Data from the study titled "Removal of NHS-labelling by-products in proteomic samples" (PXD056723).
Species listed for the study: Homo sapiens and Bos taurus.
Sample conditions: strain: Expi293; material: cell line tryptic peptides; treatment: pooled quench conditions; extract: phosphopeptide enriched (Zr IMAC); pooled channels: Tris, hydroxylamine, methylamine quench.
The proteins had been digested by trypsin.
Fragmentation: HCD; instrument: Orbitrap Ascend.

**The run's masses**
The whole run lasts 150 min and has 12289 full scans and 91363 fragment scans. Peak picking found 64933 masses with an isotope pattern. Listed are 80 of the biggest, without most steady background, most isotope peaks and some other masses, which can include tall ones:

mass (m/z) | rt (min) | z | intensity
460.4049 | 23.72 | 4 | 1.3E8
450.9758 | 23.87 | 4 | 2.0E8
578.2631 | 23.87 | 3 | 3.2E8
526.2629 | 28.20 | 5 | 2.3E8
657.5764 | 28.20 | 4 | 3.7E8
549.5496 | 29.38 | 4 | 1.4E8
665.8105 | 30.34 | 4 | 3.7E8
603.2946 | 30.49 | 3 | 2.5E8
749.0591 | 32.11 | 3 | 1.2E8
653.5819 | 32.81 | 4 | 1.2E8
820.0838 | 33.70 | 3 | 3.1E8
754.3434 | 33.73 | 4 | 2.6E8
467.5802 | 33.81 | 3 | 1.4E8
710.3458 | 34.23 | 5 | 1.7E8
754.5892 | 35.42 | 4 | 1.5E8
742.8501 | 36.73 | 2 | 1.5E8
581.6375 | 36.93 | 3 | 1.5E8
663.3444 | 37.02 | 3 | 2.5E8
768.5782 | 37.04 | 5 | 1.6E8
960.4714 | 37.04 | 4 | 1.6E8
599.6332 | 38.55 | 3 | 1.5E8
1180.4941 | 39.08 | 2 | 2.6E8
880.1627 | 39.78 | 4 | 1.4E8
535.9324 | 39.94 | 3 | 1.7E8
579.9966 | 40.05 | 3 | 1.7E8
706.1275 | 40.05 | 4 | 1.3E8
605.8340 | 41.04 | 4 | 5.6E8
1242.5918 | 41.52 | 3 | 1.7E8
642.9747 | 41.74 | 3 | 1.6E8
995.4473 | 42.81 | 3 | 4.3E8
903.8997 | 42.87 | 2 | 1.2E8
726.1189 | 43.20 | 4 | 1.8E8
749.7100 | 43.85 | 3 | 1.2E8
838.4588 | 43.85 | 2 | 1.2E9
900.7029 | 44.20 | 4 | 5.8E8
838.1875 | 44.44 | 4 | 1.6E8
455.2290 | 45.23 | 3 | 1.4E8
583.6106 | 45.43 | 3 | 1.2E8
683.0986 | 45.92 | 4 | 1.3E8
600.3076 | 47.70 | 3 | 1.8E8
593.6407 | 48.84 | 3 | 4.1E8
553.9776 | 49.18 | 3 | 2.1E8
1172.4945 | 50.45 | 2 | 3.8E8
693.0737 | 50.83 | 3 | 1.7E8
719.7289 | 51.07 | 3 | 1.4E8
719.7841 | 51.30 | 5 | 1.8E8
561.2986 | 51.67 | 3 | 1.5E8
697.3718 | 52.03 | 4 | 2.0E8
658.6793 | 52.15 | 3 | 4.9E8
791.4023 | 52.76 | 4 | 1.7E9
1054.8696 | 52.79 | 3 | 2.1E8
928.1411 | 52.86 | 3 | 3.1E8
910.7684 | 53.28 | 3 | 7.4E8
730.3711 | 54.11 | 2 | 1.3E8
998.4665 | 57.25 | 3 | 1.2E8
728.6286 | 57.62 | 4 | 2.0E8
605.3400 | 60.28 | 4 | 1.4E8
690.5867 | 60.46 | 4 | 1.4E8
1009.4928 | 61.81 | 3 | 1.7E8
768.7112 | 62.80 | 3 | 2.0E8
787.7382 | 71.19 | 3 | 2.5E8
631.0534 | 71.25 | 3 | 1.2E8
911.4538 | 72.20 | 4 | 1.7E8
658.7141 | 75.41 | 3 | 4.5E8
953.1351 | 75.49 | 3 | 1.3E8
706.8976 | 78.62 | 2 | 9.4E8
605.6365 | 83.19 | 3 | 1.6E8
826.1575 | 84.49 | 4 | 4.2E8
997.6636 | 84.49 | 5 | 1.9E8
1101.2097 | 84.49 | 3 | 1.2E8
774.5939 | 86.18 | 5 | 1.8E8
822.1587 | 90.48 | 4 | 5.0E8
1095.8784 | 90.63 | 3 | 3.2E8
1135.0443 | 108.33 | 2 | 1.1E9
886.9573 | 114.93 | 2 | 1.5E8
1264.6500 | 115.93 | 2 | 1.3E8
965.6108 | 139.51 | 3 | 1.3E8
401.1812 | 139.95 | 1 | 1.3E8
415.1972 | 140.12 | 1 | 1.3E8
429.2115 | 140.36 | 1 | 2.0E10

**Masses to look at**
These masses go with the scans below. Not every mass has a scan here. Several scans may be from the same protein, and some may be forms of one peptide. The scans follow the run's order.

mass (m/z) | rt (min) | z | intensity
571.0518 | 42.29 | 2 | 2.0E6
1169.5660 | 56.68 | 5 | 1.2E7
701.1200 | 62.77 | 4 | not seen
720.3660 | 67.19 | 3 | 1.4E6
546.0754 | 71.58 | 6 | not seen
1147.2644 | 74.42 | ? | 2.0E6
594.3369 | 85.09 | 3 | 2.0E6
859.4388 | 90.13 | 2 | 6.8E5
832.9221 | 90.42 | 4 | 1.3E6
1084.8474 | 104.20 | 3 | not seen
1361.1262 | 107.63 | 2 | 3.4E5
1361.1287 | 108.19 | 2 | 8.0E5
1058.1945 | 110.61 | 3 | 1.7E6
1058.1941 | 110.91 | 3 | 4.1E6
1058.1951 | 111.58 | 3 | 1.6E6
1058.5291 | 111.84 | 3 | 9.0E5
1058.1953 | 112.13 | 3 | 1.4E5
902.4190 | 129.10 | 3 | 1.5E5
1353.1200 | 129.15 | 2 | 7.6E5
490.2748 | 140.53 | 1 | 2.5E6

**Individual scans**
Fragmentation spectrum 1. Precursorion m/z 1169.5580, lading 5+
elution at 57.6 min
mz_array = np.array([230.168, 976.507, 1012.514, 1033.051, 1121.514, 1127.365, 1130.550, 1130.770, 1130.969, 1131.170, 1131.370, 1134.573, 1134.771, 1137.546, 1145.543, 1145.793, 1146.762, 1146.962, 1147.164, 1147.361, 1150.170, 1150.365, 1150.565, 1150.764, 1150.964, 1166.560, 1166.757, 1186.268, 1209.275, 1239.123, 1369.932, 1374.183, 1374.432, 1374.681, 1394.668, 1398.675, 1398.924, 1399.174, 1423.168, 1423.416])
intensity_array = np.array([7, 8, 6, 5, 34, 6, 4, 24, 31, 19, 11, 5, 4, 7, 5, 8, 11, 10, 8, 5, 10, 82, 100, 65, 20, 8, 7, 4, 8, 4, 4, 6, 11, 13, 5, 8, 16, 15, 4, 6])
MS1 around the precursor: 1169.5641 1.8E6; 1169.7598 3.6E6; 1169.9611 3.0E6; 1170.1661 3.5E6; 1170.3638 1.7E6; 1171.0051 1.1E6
Call: unknown

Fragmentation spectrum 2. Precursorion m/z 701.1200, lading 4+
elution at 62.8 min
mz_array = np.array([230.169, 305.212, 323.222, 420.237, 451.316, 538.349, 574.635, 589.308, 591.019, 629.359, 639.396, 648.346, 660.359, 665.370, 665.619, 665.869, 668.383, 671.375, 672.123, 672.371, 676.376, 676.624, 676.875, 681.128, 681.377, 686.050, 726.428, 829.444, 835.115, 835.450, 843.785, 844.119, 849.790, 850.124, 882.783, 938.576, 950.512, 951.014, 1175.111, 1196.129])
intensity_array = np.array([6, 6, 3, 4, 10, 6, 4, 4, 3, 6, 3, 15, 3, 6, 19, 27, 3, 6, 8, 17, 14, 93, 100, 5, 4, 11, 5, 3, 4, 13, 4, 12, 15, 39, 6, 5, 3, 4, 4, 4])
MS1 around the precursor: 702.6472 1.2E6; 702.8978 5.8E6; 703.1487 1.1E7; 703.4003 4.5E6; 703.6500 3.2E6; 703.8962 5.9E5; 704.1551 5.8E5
Call: (+304.21)-DLDTS(+79.97)DRK(+304.21)EDVLSTSK(+304.21), fair, 70% / (+304.21)-DLDT(+79.97)SDRK(+304.21)EDVLSTSK(+304.21), speculative, 25%
Peak annotations, taking the likeliest candidate:
305.212: cleaved tag
420.237: b1
451.316: y1
538.349: y2
591.019: y10(3+)
629.359: y11(3+)
639.396: y3
648.346: b3
676.624: p-98(4+)
676.875: p-98(4+) iso1
726.428: y4
938.576: y6

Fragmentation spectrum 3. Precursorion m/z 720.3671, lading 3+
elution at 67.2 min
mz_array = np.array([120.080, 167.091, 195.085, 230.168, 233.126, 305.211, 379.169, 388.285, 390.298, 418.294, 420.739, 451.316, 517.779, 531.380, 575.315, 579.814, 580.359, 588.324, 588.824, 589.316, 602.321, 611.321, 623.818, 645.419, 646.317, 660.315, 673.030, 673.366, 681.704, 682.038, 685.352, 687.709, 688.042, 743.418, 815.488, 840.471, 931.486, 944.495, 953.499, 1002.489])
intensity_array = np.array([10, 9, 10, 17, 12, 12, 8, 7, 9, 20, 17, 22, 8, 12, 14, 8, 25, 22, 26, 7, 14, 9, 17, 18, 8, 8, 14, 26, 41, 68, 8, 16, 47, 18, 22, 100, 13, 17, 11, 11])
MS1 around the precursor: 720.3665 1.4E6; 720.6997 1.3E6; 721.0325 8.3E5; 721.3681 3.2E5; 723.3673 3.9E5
Call: (+304.21)-ILNTS(+79.97)PDGHPYEK(+304.21), good, 90% / (+304.21)-ILNT(+79.97)SPDGHPYEK(+304.21), speculative, 10%
Peak annotations, taking the likeliest candidate:
167.091: int GH-28
195.085: int GH
305.211: cleaved tag
390.298: a1
418.294: b1
420.739: y4(2+)
451.316: y1
517.779: y6(2+)
531.380: b2
580.359: y2
611.321: b9-98(2+)
623.818: y8(2+)
645.419: b3
660.315: b9(2+)
687.709: p-98(3+)
743.418: y3
815.488: b5-98
840.471: y4

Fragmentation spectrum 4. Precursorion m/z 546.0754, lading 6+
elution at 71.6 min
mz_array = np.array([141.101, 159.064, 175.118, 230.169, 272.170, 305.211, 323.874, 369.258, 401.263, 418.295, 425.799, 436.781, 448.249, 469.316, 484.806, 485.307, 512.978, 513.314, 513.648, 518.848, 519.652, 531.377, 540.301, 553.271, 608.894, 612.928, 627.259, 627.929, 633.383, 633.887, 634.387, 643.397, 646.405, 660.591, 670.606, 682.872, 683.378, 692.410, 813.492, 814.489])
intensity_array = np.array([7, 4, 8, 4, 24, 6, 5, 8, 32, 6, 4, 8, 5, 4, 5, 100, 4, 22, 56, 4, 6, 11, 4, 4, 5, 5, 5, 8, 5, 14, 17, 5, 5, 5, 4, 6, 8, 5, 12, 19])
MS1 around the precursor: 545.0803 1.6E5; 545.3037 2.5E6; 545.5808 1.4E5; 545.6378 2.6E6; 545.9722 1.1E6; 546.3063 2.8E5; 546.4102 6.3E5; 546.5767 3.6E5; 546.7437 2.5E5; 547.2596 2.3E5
Call: not identified

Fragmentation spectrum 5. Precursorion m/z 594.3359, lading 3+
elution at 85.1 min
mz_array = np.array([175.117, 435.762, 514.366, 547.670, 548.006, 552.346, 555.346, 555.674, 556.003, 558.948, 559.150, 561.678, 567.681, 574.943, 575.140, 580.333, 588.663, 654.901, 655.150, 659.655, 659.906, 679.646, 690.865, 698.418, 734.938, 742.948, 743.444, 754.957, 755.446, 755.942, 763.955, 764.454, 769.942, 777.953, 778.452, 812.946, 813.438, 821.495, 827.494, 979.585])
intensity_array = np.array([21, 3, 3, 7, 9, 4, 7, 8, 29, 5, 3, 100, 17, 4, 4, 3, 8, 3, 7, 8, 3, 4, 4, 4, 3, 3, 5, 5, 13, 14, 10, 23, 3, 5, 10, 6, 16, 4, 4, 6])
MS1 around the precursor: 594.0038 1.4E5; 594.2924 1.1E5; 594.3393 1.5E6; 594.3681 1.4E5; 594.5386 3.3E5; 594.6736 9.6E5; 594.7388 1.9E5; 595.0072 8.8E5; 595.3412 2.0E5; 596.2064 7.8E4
Call: (+304.21)-SRRPS(+79.97)LGELLLR, fair, 80% / (+304.21)-S(+79.97)RRPSLGELLLR, speculative, 20%
Peak annotations, taking the likeliest candidate:
175.117: y1
435.762: b5-98(2+)
514.366: y4
561.678: p-98(3+)
588.663: p-17(3+)
690.865: b9(2+)
698.418: b10-98(2+)
754.957: b11-98(2+)
979.585: y9-98

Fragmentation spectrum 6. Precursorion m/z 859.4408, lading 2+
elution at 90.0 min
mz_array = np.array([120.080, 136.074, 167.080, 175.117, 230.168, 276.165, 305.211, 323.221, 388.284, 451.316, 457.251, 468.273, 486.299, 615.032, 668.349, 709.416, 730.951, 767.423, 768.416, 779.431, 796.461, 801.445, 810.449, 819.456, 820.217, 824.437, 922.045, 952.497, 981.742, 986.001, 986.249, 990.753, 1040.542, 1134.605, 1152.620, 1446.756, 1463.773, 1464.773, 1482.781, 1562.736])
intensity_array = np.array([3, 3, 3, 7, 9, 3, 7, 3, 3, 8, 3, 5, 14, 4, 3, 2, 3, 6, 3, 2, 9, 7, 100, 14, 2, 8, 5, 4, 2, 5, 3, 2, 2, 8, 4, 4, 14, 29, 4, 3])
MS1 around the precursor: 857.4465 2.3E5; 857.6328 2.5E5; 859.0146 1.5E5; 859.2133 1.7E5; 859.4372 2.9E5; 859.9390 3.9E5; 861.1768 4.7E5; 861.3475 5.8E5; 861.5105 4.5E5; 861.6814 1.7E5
Call: (+304.21)-YLQDQLS(+79.97)PLTR, firm, 99%
Peak annotations:
136.074: immonium Y
175.117: y1
276.165: y2
305.211: cleaved tag
468.273: b1
486.299: y4
709.416: b3
796.461: y7-98
810.449: p-98(2+)
824.437: b4
952.497: b5
1134.605: b7-98
1152.620: y10-98

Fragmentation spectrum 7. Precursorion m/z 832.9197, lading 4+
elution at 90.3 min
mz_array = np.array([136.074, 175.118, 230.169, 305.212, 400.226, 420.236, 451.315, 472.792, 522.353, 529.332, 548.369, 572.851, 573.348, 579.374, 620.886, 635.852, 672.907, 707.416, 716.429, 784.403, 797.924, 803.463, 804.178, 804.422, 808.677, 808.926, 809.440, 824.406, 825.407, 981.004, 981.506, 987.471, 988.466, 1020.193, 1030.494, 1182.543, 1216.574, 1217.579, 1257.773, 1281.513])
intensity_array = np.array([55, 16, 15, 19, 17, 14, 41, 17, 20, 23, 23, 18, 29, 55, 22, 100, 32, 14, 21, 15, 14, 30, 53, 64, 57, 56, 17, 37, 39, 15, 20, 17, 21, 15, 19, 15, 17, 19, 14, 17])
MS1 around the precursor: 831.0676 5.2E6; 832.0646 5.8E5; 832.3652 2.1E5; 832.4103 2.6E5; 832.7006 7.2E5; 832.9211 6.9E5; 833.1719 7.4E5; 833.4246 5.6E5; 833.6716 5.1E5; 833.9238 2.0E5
Call: (+304.21)-RVAELALSLSS(+79.97)TSDDEPPSSVSHGAK(+304.21), fair, 75% / (+304.21)-RVAELALSLSSTS(+79.97)DDEPPSSVSHGAK(+304.21), speculative, 10% / another sequence or form, speculative, 15%
Peak annotations, taking the likeliest candidate:
305.212: cleaved tag
451.315: y1
472.792: b6(2+)
522.353: y2
529.332: b7(2+)
572.851: b8(2+)
579.374: y3
635.852: y10(2+)
672.907: b10(2+)
707.416: b11-98(2+)
716.429: y4
797.924: b12-18(2+)
803.463: y5
981.004: b16-98(2+)
981.506: b16-98(2+) iso1
987.471: y17-98(2+)
1257.773: b9

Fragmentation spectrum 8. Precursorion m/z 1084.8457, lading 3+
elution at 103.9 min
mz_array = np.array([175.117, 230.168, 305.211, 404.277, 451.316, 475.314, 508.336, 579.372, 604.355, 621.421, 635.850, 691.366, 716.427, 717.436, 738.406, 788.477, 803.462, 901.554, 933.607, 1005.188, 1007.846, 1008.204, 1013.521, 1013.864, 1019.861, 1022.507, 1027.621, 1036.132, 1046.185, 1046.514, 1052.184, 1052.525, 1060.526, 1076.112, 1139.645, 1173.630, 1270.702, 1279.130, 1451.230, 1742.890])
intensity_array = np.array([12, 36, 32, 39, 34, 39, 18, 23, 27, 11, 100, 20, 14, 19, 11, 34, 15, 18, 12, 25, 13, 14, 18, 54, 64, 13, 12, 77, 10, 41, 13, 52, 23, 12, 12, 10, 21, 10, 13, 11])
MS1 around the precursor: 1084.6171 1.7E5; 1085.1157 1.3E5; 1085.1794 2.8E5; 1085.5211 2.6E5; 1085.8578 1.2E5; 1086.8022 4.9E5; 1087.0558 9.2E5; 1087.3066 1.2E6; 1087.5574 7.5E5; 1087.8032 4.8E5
Call: (+304.21)-VAELALS(+79.97)LSS(+79.97)TSDDEPPSSVSHGAK(+304.21), speculative, 20% / (+304.21)-VAELALS(+79.97)LS(+79.97)STSDDEPPSSVSHGAK(+304.21), speculative, 20% / (+304.21)-VAELALS(+79.97)LSSTS(+79.97)DDEPPSSVSHGAK(+304.21), speculative, 20% / (+304.21)-VAELALS(+79.97)LSST(+79.97)SDDEPPSSVSHGAK(+304.21), speculative, 10% / another sequence or form, speculative, 30%
Peak annotations, taking the likeliest candidate:
305.211: cleaved tag
404.277: b1
451.316: y1
475.314: b2
579.372: y3
604.355: b3
635.850: y10(2+)
691.366: y11-18(2+)
716.427: y4
717.436: b4
788.477: b5
803.462: y5
901.554: b6
1052.184: p-98(3+)
1173.630: y9
1270.702: y10

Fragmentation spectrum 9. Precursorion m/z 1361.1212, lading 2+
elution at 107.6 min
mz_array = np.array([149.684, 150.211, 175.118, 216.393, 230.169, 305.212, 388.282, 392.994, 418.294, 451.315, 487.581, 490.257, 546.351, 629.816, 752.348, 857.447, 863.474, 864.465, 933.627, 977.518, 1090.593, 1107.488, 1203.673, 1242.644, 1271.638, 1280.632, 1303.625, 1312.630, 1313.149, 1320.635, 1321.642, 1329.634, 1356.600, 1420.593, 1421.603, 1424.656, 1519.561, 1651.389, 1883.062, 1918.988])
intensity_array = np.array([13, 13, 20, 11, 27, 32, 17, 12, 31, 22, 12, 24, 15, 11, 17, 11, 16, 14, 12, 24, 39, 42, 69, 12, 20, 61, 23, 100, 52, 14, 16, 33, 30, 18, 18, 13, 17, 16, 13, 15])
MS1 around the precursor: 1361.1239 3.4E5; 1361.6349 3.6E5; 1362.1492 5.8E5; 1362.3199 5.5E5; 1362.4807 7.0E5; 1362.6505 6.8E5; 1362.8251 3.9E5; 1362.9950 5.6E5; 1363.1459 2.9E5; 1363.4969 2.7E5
Call: (+304.21)-LQTTDNLLPM(+15.99)S(+79.97)PEEFDEVSR, firm, 99%
Peak annotations:
175.118: y1
305.212: cleaved tag
418.294: b1
490.257: y4
546.351: b2
752.348: y6
863.474: b5
977.518: b6
1090.593: b7
1107.488: y9
1203.673: b8
1420.593: y12-98
1421.603: y12-98 iso1

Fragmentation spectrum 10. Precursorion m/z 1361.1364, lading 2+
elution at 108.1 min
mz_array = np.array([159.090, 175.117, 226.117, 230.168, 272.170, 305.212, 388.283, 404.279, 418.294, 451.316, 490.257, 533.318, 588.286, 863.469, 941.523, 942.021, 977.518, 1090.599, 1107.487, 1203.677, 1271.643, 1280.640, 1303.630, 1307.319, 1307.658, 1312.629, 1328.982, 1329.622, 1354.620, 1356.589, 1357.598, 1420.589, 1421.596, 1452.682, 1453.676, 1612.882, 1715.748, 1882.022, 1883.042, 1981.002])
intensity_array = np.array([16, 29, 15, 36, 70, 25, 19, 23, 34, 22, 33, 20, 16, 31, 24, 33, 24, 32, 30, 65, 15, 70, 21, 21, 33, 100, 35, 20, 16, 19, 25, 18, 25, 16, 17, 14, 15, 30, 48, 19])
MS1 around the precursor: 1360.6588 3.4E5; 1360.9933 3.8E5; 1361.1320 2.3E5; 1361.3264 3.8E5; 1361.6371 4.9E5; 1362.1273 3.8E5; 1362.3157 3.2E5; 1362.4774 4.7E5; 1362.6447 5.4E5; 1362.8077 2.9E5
The same precursor as scan 9 and at about the same time. The peaks in common include scan 9's b1, b5, b6, b7, b8, y1, y4 and y9.
Call: (+304.21)-LQTTDNLLPM(+15.99)S(+79.97)PEEFDEVSR, good, 90%
Peak annotations:
175.117: y1
305.212: cleaved tag
418.294: b1
490.257: y4
863.469: b5
977.518: b6
1090.599: b7
1107.487: y9
1203.677: b8
1420.589: y12-98
1421.596: y12-98 iso1

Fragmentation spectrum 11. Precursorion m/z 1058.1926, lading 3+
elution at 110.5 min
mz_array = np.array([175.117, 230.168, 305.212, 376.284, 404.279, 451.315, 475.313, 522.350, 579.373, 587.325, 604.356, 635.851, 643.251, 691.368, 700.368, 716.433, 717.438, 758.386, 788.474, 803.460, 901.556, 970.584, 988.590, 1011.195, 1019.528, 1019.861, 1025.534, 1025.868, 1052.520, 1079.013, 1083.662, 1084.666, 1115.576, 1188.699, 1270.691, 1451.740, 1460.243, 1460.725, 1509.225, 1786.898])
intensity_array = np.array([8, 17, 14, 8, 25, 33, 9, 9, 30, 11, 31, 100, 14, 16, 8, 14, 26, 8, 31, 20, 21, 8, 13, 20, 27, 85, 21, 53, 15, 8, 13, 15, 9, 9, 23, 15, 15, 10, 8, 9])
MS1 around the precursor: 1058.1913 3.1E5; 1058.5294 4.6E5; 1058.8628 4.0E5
Call: (+304.21)-VAELALSLSS(+79.97)TSDDEPPSSVSHGAK(+304.21), tentative, 45% / (+304.21)-VAELALSLSSTS(+79.97)DDEPPSSVSHGAK(+304.21), speculative, 35% / (+304.21)-VAELALSLSST(+79.97)SDDEPPSSVSHGAK(+304.21), speculative, 15%
Peak annotations, taking the likeliest candidate:
305.212: cleaved tag
376.284: a1
404.279: b1
451.315: y1
475.313: b2
522.350: y2
579.373: y3
587.325: y9(2+)
604.356: b3
635.851: y10(2+)
691.368: y11-18(2+)
700.368: y11(2+)
716.433: y4
717.438: b4
788.474: b5
803.460: y5
901.556: b6
970.584: b7-18
988.590: b7
1025.534: p-98(3+)
1025.868: p-98(3+) iso1
1052.520: p-17(3+)
1083.662: b8-18
1084.666: b8-18 iso1
1188.699: b9
1270.691: y10

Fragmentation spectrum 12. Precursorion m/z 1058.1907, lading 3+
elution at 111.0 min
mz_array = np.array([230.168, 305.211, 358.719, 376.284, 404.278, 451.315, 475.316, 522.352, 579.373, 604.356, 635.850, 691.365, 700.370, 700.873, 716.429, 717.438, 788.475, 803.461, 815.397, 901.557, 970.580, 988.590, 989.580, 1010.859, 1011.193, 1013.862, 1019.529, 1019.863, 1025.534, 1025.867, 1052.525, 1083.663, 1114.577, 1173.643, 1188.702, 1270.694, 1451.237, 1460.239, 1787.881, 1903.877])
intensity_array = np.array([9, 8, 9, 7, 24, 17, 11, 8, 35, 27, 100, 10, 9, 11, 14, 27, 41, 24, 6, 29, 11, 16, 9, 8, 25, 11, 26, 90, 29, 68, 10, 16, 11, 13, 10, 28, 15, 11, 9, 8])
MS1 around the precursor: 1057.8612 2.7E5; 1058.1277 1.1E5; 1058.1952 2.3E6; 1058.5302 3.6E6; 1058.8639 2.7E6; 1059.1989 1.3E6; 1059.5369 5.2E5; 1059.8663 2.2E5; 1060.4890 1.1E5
Call: (+304.21)-VAELALSLSS(+79.97)TSDDEPPSSVSHGAK(+304.21), tentative, 45% / (+304.21)-VAELALSLSSTS(+79.97)DDEPPSSVSHGAK(+304.21), tentative, 40% / (+304.21)-VAELALSLSST(+79.97)SDDEPPSSVSHGAK(+304.21), speculative, 10%
Peak annotations, taking the likeliest candidate:
305.211: cleaved tag
358.719: y4(2+)
376.284: a1
404.278: b1
451.315: y1
475.316: b2
522.352: y2
579.373: y3
604.356: b3
635.850: y10(2+)
691.365: y11-18(2+)
700.370: y11(2+)
700.873: y11(2+) iso1
716.429: y4
717.438: b4
788.475: b5
803.461: y5
815.397: y13(2+)
901.557: b6
970.580: b7-18
988.590: b7
1025.534: p-98(3+)
1025.867: p-98(3+) iso1
1052.525: p-17(3+)
1083.663: b8-18
1173.643: y9
1188.702: b9
1270.694: y10

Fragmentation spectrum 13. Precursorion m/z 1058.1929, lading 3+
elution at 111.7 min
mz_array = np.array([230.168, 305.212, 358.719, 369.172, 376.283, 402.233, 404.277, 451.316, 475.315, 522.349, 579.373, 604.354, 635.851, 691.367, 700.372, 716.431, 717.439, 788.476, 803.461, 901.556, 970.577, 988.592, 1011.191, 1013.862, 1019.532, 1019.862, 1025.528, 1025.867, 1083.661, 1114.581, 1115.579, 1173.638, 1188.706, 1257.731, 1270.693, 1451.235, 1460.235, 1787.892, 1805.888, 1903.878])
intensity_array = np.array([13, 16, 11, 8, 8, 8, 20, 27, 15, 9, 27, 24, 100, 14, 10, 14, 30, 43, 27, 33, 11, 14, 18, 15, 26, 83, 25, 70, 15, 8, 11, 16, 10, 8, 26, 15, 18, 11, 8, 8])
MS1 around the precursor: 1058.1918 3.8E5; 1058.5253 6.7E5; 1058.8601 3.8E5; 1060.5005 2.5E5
Call: (+304.21)-VAELALSLSS(+79.97)TSDDEPPSSVSHGAK(+304.21), tentative, 50% / (+304.21)-VAELALSLSSTS(+79.97)DDEPPSSVSHGAK(+304.21), speculative, 35% / (+304.21)-VAELALSLSST(+79.97)SDDEPPSSVSHGAK(+304.21), speculative, 10%
Peak annotations, taking the likeliest candidate:
305.212: cleaved tag
358.719: y4(2+)
369.172: int PPSS
376.283: a1
402.233: y5(2+)
404.277: b1
451.316: y1
475.315: b2
522.349: y2
579.373: y3
604.354: b3
635.851: y10(2+)
691.367: y11-18(2+)
700.372: y11(2+)
716.431: y4
717.439: b4
788.476: b5
803.461: y5
901.556: b6
970.577: b7-18
988.592: b7
1025.528: p-98(3+)
1025.867: p-98(3+) iso1
1083.661: b8-18
1173.638: y9
1188.706: b9
1257.731: b10-98
1270.693: y10

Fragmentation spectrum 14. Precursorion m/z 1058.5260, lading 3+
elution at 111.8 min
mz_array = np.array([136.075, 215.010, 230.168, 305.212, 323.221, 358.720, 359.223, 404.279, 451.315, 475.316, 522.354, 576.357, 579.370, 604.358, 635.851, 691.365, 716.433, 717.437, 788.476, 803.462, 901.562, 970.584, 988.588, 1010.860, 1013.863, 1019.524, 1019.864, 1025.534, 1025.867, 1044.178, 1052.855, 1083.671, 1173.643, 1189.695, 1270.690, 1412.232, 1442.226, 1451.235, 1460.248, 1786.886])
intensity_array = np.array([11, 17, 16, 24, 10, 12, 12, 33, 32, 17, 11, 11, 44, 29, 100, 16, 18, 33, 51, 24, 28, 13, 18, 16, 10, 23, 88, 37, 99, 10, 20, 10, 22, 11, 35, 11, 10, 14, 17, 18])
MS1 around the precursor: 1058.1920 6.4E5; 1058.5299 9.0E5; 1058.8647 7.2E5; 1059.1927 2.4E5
Call: (+304.21)-VAELALSLS(+79.97)STSDDEPPSSVSHGAK(+304.21) at M+1, speculative, 35% / (+304.21)-VAELALSLSS(+79.97)TSDDEPPSSVSHGAK(+304.21) at M+1, speculative, 30% / (+304.21)-VAELALSLSSTS(+79.97)DDEPPSSVSHGAK(+304.21) at M+1, speculative, 20% / (+304.21)-VAELALSLSST(+79.97)SDDEPPSSVSHGAK(+304.21) at M+1, speculative, 10%
Peak annotations, taking the likeliest candidate:
305.212: cleaved tag
358.720: y4(2+)
359.223: y4(2+) iso1
404.279: b1
451.315: y1
475.316: b2
522.354: y2
576.357: a3
579.370: y3
604.358: b3
635.851: y10(2+)
691.365: y11-18(2+)
716.433: y4
717.437: b4
788.476: b5
803.462: y5
901.562: b6
970.584: b7-18
988.588: b7
1025.534: p-98(3+)
1025.867: p-98(3+) iso1
1083.671: b8-18
1173.643: y9
1270.690: y10

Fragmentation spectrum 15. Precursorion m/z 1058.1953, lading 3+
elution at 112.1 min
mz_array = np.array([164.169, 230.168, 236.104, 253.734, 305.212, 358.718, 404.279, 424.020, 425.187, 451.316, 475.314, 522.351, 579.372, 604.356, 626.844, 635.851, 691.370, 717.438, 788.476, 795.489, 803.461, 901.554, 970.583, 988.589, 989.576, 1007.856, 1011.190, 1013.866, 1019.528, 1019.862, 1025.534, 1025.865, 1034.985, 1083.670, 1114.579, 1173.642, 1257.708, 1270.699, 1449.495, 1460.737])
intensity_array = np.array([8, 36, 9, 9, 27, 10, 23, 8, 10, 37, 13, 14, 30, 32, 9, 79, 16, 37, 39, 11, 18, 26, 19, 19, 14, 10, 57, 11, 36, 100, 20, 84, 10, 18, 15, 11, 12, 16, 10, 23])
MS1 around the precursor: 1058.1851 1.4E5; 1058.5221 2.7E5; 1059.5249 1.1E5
Call: (+304.21)-VAELALSLSS(+79.97)TSDDEPPSSVSHGAK(+304.21), speculative, 35% / (+304.21)-VAELALSLS(+79.97)STSDDEPPSSVSHGAK(+304.21), speculative, 30% / (+304.21)-VAELALSLSSTS(+79.97)DDEPPSSVSHGAK(+304.21), speculative, 20% / (+304.21)-VAELALSLSST(+79.97)SDDEPPSSVSHGAK(+304.21), speculative, 5%
Peak annotations, taking the likeliest candidate:
305.212: cleaved tag
358.718: y4(2+)
404.279: b1
451.316: y1
475.314: b2
522.351: y2
579.372: y3
604.356: b3
626.844: y10-18(2+)
635.851: y10(2+)
691.370: y11-18(2+)
717.438: b4
788.476: b5
803.461: y5
901.554: b6
970.583: b7-18
988.589: b7
1025.534: p-98(3+)
1083.670: b8-18
1173.642: y9
1270.699: y10

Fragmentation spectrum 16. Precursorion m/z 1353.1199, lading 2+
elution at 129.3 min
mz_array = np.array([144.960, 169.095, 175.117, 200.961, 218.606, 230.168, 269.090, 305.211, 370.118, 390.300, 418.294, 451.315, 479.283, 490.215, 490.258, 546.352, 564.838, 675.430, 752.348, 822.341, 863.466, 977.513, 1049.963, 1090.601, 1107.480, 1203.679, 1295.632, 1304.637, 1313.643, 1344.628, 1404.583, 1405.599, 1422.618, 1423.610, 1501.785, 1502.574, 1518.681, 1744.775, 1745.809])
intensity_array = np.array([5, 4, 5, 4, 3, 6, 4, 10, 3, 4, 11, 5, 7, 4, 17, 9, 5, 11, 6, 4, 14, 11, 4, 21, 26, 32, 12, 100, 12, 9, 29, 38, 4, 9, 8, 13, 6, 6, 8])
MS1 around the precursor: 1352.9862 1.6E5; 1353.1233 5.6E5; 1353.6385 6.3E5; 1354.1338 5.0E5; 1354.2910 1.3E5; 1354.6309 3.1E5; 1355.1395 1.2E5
Against scan 9, the neutral mass is about 16.00 Da lighter. Recurring here: scan 9's b5, b6, b7, b8, y1, y4, y6 and y9.
Call: (+304.21)-LQTTDNLLPMS(+79.97)PEEFDEVSR, firm, 99%
Peak annotations:
175.117: y1
305.211: cleaved tag
390.300: a1
418.294: b1
490.258: y4
546.352: b2
752.348: y6
863.466: b5
977.513: b6
1090.601: b7
1107.480: y9
1203.679: b8
1502.574: y12

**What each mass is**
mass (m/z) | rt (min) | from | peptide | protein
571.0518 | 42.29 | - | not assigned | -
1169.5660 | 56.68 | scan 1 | not assigned | -
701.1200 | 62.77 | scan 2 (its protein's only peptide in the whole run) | (+304.21)-DLDTS(+79.97)DRK(+304.21)EDVLSTSK(+304.21) (site uncertain) | BLM (rests on one peptide)
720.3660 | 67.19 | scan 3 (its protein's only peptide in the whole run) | (+304.21)-ILNTS(+79.97)PDGHPYEK(+304.21) (site uncertain) | ZNF239 (rests on one peptide)
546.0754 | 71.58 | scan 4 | not assigned | -
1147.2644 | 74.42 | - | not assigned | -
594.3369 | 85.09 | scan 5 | (+304.21)-SRRPS(+79.97)LGELLLR (site uncertain) | FHIP1B
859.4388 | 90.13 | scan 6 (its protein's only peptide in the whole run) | (+304.21)-YLQDQLS(+79.97)PLTR | TNIP1 (rests on one peptide)
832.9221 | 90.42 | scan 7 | (+304.21)-RVAELALSLSS(+79.97)TSDDEPPSSVSHGAK(+304.21) (uncertain) | CMTR1, if the peptide is right
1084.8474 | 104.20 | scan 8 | (+304.21)-VAELALS(+79.97)LSS(+79.97)TSDDEPPSSVSHGAK(+304.21) (only a guess) | CMTR1, if the peptide is right
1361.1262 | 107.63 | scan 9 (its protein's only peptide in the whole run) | (+304.21)-LQTTDNLLPM(+15.99)S(+79.97)PEEFDEVSR | STAT1 (rests on one peptide)
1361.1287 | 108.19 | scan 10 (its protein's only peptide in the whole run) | (+304.21)-LQTTDNLLPM(+15.99)S(+79.97)PEEFDEVSR | STAT1 (rests on one peptide)
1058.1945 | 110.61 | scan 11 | (+304.21)-VAELALSLSS(+79.97)TSDDEPPSSVSHGAK(+304.21) (site uncertain) | CMTR1
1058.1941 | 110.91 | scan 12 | (+304.21)-VAELALSLSS(+79.97)TSDDEPPSSVSHGAK(+304.21) (site uncertain) | CMTR1
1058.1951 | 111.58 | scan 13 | (+304.21)-VAELALSLSS(+79.97)TSDDEPPSSVSHGAK(+304.21) (site uncertain) | CMTR1
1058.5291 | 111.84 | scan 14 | (+304.21)-VAELALSLS(+79.97)STSDDEPPSSVSHGAK(+304.21) at M+1 (site uncertain) | CMTR1
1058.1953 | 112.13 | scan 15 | (+304.21)-VAELALSLSS(+79.97)TSDDEPPSSVSHGAK(+304.21) (site uncertain) | CMTR1
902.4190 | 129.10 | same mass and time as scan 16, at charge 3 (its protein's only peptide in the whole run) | (+304.21)-LQTTDNLLPMS(+79.97)PEEFDEVSR | STAT1 (rests on one peptide)
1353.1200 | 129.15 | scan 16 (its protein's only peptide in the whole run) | (+304.21)-LQTTDNLLPMS(+79.97)PEEFDEVSR | STAT1 (rests on one peptide)
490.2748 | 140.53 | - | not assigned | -